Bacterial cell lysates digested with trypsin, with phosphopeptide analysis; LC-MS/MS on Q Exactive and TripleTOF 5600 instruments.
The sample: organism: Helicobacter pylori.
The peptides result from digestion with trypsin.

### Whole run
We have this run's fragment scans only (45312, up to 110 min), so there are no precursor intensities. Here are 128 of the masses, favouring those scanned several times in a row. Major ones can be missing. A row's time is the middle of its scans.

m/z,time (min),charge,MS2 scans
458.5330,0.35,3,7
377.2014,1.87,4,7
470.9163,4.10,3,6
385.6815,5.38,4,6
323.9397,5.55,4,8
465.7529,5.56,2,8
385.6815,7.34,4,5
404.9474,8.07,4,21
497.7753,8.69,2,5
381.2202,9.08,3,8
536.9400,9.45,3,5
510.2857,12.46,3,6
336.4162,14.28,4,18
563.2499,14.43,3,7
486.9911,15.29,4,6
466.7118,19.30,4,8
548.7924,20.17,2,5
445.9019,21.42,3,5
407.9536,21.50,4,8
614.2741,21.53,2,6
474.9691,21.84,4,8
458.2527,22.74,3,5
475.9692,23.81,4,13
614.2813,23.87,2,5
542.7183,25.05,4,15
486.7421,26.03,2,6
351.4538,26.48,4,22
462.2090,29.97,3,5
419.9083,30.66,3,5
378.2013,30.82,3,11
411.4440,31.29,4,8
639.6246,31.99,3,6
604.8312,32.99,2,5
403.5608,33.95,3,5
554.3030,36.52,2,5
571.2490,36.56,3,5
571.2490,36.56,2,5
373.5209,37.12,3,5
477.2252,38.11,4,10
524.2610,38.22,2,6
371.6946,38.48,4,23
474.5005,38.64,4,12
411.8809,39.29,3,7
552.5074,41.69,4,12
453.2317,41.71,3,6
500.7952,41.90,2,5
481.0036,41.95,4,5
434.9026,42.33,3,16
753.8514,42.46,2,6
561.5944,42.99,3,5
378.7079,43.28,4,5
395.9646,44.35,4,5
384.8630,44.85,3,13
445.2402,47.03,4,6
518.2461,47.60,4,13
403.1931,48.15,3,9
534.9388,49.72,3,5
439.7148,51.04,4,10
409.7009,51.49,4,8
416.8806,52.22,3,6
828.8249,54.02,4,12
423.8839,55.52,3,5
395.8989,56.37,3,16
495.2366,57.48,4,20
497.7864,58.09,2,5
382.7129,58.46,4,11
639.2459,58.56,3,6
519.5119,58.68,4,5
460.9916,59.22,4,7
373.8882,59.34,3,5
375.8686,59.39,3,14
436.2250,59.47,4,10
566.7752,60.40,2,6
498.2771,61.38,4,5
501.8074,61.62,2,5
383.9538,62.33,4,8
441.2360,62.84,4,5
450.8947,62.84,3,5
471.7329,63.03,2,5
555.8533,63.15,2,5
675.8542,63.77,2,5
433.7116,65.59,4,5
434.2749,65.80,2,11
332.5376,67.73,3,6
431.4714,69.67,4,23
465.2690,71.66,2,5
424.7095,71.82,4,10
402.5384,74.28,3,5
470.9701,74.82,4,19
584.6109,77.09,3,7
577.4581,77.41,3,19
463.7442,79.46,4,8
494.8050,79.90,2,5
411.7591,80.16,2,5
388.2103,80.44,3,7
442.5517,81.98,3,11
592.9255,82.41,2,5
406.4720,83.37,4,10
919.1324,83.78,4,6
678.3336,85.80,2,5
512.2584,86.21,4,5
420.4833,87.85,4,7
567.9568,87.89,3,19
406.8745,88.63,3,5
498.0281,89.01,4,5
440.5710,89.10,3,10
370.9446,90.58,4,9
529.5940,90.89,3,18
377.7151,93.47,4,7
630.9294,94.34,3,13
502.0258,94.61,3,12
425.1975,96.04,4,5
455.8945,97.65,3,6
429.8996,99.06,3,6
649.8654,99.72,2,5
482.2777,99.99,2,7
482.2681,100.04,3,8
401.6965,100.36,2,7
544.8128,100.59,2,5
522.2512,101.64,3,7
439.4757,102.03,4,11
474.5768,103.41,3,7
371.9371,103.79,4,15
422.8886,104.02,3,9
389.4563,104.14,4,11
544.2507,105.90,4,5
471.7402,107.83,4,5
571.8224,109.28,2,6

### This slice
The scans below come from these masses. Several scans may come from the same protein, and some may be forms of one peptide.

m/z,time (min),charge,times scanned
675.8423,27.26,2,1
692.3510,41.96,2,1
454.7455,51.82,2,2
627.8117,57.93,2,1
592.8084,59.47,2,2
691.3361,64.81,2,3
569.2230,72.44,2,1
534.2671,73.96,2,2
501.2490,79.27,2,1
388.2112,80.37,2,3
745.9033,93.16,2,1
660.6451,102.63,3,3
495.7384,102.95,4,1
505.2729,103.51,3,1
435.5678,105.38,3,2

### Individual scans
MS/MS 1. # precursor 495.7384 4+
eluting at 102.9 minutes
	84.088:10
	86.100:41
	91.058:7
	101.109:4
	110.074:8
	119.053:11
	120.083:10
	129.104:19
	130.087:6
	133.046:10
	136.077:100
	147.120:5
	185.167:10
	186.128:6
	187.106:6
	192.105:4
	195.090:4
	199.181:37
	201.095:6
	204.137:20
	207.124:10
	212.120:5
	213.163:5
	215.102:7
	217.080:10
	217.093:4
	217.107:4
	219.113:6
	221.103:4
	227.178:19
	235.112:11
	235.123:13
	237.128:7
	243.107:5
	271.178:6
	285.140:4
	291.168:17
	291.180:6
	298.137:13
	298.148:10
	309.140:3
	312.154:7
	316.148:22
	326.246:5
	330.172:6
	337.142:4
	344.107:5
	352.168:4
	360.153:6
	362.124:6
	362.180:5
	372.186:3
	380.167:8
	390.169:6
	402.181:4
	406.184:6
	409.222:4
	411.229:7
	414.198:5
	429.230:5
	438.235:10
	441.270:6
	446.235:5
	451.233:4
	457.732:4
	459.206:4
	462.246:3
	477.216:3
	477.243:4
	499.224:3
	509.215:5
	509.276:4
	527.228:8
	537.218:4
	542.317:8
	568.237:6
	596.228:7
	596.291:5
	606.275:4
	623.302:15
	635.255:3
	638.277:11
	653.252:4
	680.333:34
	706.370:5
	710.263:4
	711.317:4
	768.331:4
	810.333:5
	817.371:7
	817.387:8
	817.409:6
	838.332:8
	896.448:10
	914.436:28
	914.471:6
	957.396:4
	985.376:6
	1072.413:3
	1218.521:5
Top hit: IIVDTYGGSC[Carbamidomethyl]PHGGGAFSGK (firm, 99%)
Source protein: S-adenosylmethionine synthase (metK, P56460)
Peak identities: 136.08 imm Y, 199.18 a2, 680.33 y8, 914.44 y10, 316.15 VDT internal, 204.14 y2, 227.18 b2, 291.17 y3, 638.28 y14++, 896.45 y10-H2O, 438.24 y4, 120.08 imm F, 542.32 b5, 110.07 imm H, 817.39 y9, 130.09 y1-NH3, 187.11 y2-NH3, 406.18 PHGGG internal, 441.27 b4, 1218.52 y13, 243.11 GGGA internal, 326.25 b3, 457.73 y10++, 509.28 y5

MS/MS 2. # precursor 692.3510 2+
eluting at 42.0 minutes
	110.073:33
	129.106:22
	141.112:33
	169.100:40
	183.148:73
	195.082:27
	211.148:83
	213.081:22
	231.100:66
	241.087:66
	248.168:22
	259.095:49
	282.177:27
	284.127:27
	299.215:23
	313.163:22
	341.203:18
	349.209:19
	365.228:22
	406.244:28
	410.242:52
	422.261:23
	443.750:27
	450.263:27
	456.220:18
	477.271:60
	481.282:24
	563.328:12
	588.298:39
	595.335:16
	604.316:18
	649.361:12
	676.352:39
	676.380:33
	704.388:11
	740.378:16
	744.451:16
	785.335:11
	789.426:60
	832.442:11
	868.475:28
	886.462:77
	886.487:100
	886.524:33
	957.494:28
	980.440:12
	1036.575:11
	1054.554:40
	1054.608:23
Top hit: EEAPAPLAQAGTTK (good, 90%)
Source protein: a variant or close relative of Energy transducer TonB (BIZ48_04430, A0A1Q9J920)
Peak identities: 886.49 y9, 231.10 a2, 241.09 b2-H2O, 477.27 y5, 410.24 PLAQ internal, 259.10 b2, 588.30 y6-NH3, 676.35 y7, 868.48 y9-H2O, 443.75 y9++, 481.28 PLAQA internal, 1054.61 y11, 349.21 y3, 563.33 y12++, 1036.58 y11-H2O

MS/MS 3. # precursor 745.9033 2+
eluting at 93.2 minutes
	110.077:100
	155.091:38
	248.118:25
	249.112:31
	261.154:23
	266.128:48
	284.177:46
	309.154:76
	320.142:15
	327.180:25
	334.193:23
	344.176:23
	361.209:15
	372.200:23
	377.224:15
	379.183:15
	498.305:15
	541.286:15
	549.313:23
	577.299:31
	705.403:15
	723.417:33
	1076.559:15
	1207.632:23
Top hit: HQLFLEPQTIHK (good, 90%)
Source protein: tRNA uridine 5-carboxymethylaminomethyl modification enzyme MnmG (mnmG, A0A7K1NYV0)
Peak identities: 266.13 b2, 284.18 y2, 723.42 y6, 248.12 b2-H2O, 1207.63 b10, 498.31 y4, 705.40 y6-H2O, 1076.56 b9-H2O

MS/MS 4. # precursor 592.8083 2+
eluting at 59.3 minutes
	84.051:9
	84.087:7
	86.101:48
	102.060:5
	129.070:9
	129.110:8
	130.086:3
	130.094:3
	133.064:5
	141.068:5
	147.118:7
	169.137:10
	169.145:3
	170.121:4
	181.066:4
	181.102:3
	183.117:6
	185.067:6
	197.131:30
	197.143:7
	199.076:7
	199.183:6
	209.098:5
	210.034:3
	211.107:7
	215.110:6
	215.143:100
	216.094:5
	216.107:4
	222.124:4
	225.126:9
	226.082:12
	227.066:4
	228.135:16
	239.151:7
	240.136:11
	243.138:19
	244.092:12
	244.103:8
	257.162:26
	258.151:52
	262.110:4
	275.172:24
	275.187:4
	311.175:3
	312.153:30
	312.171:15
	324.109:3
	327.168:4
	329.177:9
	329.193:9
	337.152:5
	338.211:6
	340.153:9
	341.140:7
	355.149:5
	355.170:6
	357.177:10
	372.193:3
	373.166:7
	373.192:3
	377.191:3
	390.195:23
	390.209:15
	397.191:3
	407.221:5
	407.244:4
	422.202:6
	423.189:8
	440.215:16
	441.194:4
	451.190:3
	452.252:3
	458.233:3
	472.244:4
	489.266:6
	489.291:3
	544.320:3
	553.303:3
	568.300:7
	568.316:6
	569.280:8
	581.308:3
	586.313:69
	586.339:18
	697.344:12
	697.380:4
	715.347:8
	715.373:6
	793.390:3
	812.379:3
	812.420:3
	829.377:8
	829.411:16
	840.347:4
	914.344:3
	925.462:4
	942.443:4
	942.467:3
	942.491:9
Top hit: ELLNEPVDQK (firm, 99%)
Source protein: Tellurite resistance TerB family protein (AM496_07470, A0ABD4B3Y4)
Peak identities: 215.14 a2, 586.31 y5, 312.15 PVD internal, 257.16 y2-H2O, 275.17 y2, 390.20 y3, 243.14 b2, 440.22 NEPV internal, 829.41 y7, 697.34 y6-H2O, 357.18 LNE internal, 225.13 b2-H2O, 942.49 y8, 373.17 y3-NH3, 489.27 y4, 338.21 b3-H2O, 568.32 y5-H2O, 715.37 y6, 472.24 y4-NH3, 925.46 y8-NH3, 130.09 y1-NH3, 372.19 y3-H2O, 812.38 y7-NH3, 452.25 b4-H2O

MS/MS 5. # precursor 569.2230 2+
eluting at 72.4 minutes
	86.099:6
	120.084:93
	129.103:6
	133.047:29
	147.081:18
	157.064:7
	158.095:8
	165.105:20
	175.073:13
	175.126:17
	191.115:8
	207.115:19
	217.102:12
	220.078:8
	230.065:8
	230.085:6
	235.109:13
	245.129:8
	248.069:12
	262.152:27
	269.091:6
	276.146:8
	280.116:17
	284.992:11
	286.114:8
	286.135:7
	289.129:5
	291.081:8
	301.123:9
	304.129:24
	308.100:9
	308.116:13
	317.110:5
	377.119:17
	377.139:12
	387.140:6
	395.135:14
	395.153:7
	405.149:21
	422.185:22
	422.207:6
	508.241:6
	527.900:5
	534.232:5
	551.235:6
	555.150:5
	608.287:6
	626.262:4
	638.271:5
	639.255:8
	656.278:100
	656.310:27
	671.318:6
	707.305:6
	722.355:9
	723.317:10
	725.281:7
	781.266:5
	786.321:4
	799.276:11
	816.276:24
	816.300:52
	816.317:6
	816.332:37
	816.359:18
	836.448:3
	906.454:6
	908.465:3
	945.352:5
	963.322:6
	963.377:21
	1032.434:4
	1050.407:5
Top hit: SSFC[Carbamidomethyl]SFC[Carbamidomethyl]SR (firm, 99%)
Source protein: tRNA 2-thiocytidine(32) synthetase TtcA (RGC53_07425, A0A0B2EHT0)
Peak identities: 656.28 y5, 262.15 y2, 304.13 b3-H2O, 422.19 y3, 963.38 y7, 405.15 y3-NH3, 175.07 b2, 799.28 y6-NH3, 245.13 y2-NH3, 158.10 y1-NH3, 639.26 y5-NH3, 816.32 y6, 551.24 y4-H2O, 963.32 b8, 638.27 y5-H2O, 1050.41 y8, 945.35 y7-H2O

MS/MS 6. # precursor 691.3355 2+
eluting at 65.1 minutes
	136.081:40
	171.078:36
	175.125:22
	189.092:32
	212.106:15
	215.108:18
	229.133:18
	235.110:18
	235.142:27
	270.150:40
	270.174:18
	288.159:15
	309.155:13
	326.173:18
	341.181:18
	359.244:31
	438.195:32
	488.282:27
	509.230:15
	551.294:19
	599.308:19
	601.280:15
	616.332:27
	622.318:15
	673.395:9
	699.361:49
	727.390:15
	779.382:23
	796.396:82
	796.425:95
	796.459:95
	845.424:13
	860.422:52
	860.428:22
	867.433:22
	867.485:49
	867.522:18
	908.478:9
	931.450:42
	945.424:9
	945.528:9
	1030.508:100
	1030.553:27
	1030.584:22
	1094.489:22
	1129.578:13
Top hit: TSVYAPM[Oxidation]QEIAR (firm, 99%)
Source protein: S-adenosylmethionine synthase (metK, P56460)
Peak identities: 796.43 y7-CH4SO, 931.45 y8, 171.08 b2-H2O, 359.24 y3, 488.28 y4, 616.33 y5, 860.43 y7, 599.31 y5-NH3, 229.13 y2-NH3, 288.16 b3

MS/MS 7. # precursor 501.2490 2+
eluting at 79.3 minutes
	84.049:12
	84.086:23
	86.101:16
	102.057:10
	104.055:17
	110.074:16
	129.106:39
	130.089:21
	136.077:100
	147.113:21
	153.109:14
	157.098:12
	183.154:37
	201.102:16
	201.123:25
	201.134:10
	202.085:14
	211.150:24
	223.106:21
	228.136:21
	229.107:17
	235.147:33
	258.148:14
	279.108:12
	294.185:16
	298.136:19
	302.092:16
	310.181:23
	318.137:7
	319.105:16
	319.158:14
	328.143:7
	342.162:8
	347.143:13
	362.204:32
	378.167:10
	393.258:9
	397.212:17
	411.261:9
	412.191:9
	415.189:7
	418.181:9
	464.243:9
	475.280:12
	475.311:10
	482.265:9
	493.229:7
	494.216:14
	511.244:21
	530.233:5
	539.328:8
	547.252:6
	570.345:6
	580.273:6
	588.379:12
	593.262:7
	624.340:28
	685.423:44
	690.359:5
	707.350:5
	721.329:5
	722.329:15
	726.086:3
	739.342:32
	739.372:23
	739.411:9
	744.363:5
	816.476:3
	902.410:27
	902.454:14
Top hit: VYDLNSYK (firm, 99%)
Source protein: DUF262 domain-containing protein (HG562_04340, A0AAE7TRE2)
Peak identities: 136.08 imm Y, 235.15 a2, 624.34 y5, 902.41 y7, 739.37 y6, 310.18 y2, 147.11 y1, 130.09 y1-NH3, 511.24 y4, 397.21 y3, 722.33 y6-NH3, 494.22 y4-NH3, 378.17 b3

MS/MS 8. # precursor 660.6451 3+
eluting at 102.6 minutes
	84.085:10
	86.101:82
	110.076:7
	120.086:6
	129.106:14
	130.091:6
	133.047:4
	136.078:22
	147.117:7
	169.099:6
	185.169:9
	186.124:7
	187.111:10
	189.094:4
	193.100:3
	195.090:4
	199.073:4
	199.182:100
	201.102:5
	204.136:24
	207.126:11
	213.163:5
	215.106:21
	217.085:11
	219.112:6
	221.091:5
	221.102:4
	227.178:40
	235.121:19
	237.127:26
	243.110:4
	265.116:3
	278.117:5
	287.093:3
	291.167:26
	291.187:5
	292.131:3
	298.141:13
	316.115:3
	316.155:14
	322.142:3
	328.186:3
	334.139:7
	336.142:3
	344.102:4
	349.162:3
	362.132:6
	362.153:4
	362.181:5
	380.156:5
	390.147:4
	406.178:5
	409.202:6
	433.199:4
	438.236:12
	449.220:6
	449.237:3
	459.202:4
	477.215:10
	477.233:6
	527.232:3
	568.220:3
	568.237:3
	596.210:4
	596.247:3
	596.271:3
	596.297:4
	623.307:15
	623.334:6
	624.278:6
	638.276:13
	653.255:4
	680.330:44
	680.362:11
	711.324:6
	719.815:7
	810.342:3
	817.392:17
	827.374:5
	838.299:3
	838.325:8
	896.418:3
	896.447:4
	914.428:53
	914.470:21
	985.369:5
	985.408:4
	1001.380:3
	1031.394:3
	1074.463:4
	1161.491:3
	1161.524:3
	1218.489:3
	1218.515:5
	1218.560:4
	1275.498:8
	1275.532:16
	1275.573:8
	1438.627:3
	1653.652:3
Same neutral mass as scan 1, at another charge and at about the same time. The peaks in common include scan 1's b2, y2, y3, y4, y8, y9, y13 and y14++.
Top hit: IIVDTYGGSC[Carbamidomethyl]PHGGGAFSGK (firm, 99%)
Source protein: S-adenosylmethionine synthase (metK, P56460)
Peak identities: 199.18 a2, 680.33 y8, 227.18 b2, 291.17 y3, 204.14 y2, 136.08 imm Y, 817.39 y9, 623.31 y7, 638.28 y14++, 438.24 y4, 187.11 y2-NH3, 1275.57 y14, 186.12 y2-H2O, 719.82 y15++, 409.20 y9++, 449.22 y10-NH3++, 278.12 YGG internal, 1218.52 y13, 896.45 y10-H2O, 1074.46 y11, 243.11 GGGA internal, 322.14 TYG internal, 349.16 PHGG internal, 1438.63 y15, 328.19 IVD internal, 1161.52 y12, 292.13 FSG internal

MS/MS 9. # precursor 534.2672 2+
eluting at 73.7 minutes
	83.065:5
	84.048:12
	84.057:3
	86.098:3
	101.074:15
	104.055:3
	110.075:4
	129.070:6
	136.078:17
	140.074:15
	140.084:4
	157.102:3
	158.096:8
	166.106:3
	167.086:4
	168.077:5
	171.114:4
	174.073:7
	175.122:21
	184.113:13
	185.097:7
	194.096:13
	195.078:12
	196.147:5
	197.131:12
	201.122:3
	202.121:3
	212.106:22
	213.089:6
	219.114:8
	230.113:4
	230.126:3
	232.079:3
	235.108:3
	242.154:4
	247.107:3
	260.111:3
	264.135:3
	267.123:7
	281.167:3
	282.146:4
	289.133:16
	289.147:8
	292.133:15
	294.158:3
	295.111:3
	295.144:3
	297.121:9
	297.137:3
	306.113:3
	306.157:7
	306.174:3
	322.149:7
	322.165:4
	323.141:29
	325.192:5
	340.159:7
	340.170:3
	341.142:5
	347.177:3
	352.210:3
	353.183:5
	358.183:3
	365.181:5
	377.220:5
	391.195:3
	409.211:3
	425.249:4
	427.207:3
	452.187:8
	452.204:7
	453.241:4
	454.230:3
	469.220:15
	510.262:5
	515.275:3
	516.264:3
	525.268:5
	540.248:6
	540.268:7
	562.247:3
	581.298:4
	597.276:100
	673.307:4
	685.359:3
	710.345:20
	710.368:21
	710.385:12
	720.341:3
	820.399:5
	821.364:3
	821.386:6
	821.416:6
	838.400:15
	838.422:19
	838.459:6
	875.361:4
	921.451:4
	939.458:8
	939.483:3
Top hit: QTQIGAYMR (firm, 99%)
Source protein: a variant or close relative of Tellurite resistance TerB family protein (AM496_07470, A0ABD4B3Y4)
Peak identities: 597.28 y5, 212.11 b2-H2O, 710.37 y6, 175.12 y1, 838.42 y7, 136.08 imm Y, 289.13 y2-NH3, 469.22 y3, 340.16 b3-H2O, 452.20 y3-NH3, 306.16 y2, 540.27 y4, 213.09 b2-NH3, 821.39 y7-NH3, 341.14 b3-NH3, 525.27 p-H2O++, 510.26 b5-H2O, 171.11 IG internal, 921.45 y8-H2O, 230.11 b2, 453.24 b4-H2O, 581.30 b6-H2O, 202.12 a2, 86.10 imm L/I, 104.06 imm M, 295.11 YM internal, 347.18 y6-NH3++, 235.11 AY internal, 939.48 y8, 454.23 b4-NH3

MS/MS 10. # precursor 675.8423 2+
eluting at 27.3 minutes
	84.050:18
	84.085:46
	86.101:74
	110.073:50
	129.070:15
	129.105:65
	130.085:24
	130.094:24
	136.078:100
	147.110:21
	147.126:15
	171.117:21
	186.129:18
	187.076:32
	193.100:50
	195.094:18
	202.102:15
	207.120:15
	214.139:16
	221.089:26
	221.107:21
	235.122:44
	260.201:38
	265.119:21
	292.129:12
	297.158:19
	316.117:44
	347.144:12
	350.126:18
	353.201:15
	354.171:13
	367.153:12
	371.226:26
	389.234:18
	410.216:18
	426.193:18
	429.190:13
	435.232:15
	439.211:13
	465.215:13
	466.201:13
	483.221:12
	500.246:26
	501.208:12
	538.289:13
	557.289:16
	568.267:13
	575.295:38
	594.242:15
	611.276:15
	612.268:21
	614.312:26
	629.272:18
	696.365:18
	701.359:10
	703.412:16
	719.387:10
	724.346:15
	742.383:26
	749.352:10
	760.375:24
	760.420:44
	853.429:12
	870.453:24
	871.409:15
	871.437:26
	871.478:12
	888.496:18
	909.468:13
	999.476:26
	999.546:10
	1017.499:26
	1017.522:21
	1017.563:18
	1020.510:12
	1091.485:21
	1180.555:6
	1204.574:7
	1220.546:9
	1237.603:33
Top hit: IGYEQGKGEELK (firm, 99%)
Source protein: NADH-quinone oxidoreductase (DD776_06975, A0A438YY51)
Peak identities: 136.08 imm Y, 760.42 y7, 260.20 y2, 575.30 y5, 1237.60 y11, 371.23 y3-H2O, 871.44 y8-NH3, 870.45 y8-H2O, 130.09 y1-NH3, 1091.49 b10, 147.11 y1, 1017.52 y9, 888.50 y8, 389.23 y3, 703.41 y6, 557.29 y5-H2O, 1204.57 b11

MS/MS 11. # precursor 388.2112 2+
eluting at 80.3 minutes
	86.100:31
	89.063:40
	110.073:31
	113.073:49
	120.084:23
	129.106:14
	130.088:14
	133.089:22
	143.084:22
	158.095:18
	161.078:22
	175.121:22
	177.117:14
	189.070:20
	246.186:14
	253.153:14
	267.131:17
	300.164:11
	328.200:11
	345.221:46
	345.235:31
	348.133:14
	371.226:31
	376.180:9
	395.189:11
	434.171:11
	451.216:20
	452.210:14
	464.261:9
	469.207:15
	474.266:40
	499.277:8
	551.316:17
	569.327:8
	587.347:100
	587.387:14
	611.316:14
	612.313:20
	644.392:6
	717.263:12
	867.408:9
Top hit: GMLEGIR (good, 95%)
Source protein: UDP-MurNac-pentapeptide presynthetase MurF (BIZ48_04145, A0A1Q9J9S4)
Peak identities: 587.35 y5, 345.22 y3, 474.27 y4, 175.12 y1, 189.07 b2, 158.10 y1-NH3, 328.20 y3-NH3

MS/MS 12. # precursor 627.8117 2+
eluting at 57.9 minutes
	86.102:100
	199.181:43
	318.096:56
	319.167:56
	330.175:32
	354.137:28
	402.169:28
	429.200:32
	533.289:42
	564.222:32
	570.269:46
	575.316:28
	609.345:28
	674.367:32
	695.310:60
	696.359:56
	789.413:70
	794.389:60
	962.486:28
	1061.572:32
Top hit: KSDDLYTIGDK (good, 90%)
Source protein: Lipoprotein (EC547_00765, A0AB37V307)
Peak identities: 319.17 y3, 696.36 y6, 533.29 y5

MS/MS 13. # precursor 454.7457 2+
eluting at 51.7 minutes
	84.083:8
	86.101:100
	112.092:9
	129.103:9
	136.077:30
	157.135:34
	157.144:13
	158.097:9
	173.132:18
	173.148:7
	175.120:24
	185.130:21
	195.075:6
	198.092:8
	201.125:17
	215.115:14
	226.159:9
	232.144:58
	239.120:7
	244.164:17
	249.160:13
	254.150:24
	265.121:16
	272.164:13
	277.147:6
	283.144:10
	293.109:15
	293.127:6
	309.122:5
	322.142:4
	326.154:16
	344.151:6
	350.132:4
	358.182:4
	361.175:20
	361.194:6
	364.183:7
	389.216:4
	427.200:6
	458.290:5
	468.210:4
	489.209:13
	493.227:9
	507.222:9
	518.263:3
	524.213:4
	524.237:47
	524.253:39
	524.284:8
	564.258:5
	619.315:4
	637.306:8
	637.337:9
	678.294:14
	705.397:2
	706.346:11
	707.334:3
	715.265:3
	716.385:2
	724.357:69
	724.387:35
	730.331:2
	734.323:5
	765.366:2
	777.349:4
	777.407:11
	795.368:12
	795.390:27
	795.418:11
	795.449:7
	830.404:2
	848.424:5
Top hit: LASLYEGR (firm, 99%)
Source protein: UDP-MurNac-pentapeptide presynthetase MurF (BIZ48_04145, A0A1Q9J9S4)
Peak identities: 724.36 y6, 232.14 y2, 524.25 y4, 157.14 a2, 136.08 imm Y, 795.39 y7, 254.15 b3-H2O, 175.12 y1, 185.13 b2, 173.13 SL-CO internal, 201.13 SL internal, 244.16 a3, 215.12 y2-NH3, 272.16 b3, 706.35 y6-H2O, 777.41 y7-H2O, 158.10 y1-NH3, 507.22 y4-NH3, 637.34 y5, 344.15 y3-NH3, 619.32 y5-H2O, 707.33 y6-NH3

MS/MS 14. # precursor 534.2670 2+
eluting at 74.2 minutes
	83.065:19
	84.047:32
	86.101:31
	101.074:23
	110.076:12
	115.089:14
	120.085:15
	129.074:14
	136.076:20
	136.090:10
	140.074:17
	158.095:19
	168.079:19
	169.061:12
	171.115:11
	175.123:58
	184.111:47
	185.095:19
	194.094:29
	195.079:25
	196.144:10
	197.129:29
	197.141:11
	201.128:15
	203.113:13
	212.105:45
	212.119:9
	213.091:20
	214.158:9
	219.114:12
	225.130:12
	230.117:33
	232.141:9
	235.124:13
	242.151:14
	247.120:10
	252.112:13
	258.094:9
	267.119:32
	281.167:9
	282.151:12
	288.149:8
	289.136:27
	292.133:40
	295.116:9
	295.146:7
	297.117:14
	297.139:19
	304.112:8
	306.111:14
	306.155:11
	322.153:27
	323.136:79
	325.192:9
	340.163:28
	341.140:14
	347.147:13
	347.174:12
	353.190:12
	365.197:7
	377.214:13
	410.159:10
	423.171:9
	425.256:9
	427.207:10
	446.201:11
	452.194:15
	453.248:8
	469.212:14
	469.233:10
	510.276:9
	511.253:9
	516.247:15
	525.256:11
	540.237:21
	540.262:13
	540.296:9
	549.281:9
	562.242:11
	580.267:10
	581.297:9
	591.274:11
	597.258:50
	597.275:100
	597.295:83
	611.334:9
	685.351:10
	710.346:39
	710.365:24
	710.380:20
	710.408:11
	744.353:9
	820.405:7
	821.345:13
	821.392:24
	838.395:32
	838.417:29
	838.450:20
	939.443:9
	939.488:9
Same precursor as scan 9. Recurring here: scan 9's b2, y2, y4, y5, y6, y7 and y8.
Top hit: QTQIGAYMR (firm, 99%)
Source protein: a variant or close relative of Tellurite resistance TerB family protein (AM496_07470, A0ABD4B3Y4)
Peak identities: 597.28 y5, 212.11 b2-H2O, 230.12 b2, 838.42 y7, 340.16 b3-H2O, 289.14 y2-NH3, 710.37 y6, 821.39 y7-NH3, 213.09 b2-NH3, 136.08 imm Y, 158.10 y1-NH3, 452.19 y3-NH3, 242.15 IGA internal, 341.14 b3-NH3, 540.26 y4, 347.17 y6-NH3++, 306.16 y2, 525.26 p-H2O++, 581.30 b6-H2O, 510.28 b5-H2O, 511.25 b5-NH3, 939.49 y8, 423.17 GAYM internal, 744.35 b7-H2O, 453.25 b4-H2O, 288.15 y2-H2O

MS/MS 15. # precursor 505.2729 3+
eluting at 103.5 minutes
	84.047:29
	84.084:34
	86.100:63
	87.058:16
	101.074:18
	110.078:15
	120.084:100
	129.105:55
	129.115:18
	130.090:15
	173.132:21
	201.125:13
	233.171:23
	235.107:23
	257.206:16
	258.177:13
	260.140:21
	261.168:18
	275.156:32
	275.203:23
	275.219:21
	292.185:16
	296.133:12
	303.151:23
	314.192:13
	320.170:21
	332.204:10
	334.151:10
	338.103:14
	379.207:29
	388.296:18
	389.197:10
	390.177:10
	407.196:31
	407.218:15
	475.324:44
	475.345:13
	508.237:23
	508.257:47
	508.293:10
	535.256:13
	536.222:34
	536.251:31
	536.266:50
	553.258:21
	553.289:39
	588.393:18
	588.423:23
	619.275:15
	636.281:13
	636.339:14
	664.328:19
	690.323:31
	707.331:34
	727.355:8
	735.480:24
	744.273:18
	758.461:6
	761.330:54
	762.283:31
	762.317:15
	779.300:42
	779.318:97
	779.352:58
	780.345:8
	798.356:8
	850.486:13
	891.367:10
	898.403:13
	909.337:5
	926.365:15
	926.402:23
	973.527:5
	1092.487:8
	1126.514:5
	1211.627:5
Top hit: RYSEQDFISLKK (firm, 99%)
Source protein: Tellurite resistance TerB family protein (AM496_07470, A0ABD4B3Y4)
Peak identities: 779.32 b6, 761.33 b6-H2O, 475.32 y4, 536.25 b4, 407.20 b3, 379.21 a3, 735.48 y6, 303.15 b2-NH3, 926.40 b7, 275.20 y2, 320.17 b2, 388.30 y3, 129.12 a1, 762.32 b6-NH3, 258.18 y2-NH3, 898.40 a7, 389.20 b3-H2O, 390.18 b6++, 1126.51 b9

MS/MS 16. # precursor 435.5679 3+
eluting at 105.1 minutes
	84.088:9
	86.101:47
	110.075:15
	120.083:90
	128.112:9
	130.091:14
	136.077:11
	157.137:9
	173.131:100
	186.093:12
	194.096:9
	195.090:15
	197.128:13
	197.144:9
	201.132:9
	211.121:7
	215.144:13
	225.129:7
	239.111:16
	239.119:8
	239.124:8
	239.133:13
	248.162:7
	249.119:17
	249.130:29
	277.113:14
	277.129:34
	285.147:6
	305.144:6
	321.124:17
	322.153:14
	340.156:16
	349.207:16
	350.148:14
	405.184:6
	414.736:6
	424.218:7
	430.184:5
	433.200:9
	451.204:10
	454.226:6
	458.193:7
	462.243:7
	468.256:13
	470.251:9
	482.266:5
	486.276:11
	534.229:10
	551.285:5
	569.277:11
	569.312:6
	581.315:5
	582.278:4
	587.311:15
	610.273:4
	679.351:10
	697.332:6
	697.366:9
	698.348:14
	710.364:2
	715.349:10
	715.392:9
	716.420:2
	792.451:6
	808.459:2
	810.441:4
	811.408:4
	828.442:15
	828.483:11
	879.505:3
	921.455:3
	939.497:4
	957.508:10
Top hit: SLFEIQTHTTK (firm, 99%)
Source protein: a variant or close relative of Tellurite resistance TerB family protein (AM496_07470, A0ABD4B3Y4)
Peak identities: 173.13 a2, 120.08 imm F, 349.21 y3, 587.31 y5, 828.44 y7, 698.35 y6-NH3, 468.26 y4-H2O, 486.28 y4, 957.51 y8, 470.25 y8-H2O++, 697.37 y6-H2O, 248.16 y2, 414.74 y7++, 569.31 y5-H2O, 810.44 y7-H2O, 939.50 y8-H2O

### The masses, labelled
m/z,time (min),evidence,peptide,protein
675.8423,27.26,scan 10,IGYEQGKGEELK,NADH-quinone oxidoreductase (A0A438YY51)
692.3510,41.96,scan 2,EEAPAPLAQAGTTK,a variant or close relative of Energy transducer TonB (A0A1Q9J920)
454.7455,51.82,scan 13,LASLYEGR,UDP-MurNac-pentapeptide presynthetase MurF (A0A1Q9J9S4)
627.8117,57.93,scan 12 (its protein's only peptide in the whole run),KSDDLYTIGDK,Lipoprotein (A0AB37V307) (rests on one peptide)
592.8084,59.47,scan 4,ELLNEPVDQK,Tellurite resistance TerB family protein (A0ABD4B3Y4)
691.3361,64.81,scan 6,TSVYAPM[Oxidation]QEIAR,metK
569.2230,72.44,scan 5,SSFC[Carbamidomethyl]SFC[Carbamidomethyl]SR,tRNA 2-thiocytidine(32) synthetase TtcA (A0A0B2EHT0)
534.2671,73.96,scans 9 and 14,QTQIGAYMR,a variant or close relative of Tellurite resistance TerB family protein (A0ABD4B3Y4)
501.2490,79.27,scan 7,VYDLNSYK,DUF262 domain-containing protein (A0AAE7TRE2)
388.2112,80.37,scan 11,GMLEGIR,UDP-MurNac-pentapeptide presynthetase MurF (A0A1Q9J9S4)
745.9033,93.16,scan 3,HQLFLEPQTIHK,mnmG
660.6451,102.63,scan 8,IIVDTYGGSC[Carbamidomethyl]PHGGGAFSGK,metK
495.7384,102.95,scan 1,IIVDTYGGSC[Carbamidomethyl]PHGGGAFSGK,metK
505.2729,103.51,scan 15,RYSEQDFISLKK,Tellurite resistance TerB family protein (A0ABD4B3Y4)
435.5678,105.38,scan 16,SLFEIQTHTTK,a variant or close relative of Tellurite resistance TerB family protein (A0ABD4B3Y4)

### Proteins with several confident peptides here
- Scans 1, 6 and 8: 2 peptides of S-adenosylmethionine synthase (metK, P56460). These scans cover residues 60-71 and 247-266 of its 385 residues.
- Scans 4, 9, 14, 15 and 16: 4 peptides of Tellurite resistance TerB family protein (AM496_07470, A0ABD4B3Y4) or of its close relatives.
- Scans 11 and 13: 2 peptides of UDP-MurNac-pentapeptide presynthetase MurF (BIZ48_04145, A0A1Q9J9S4). These scans cover residues 396-410 of its 493 residues.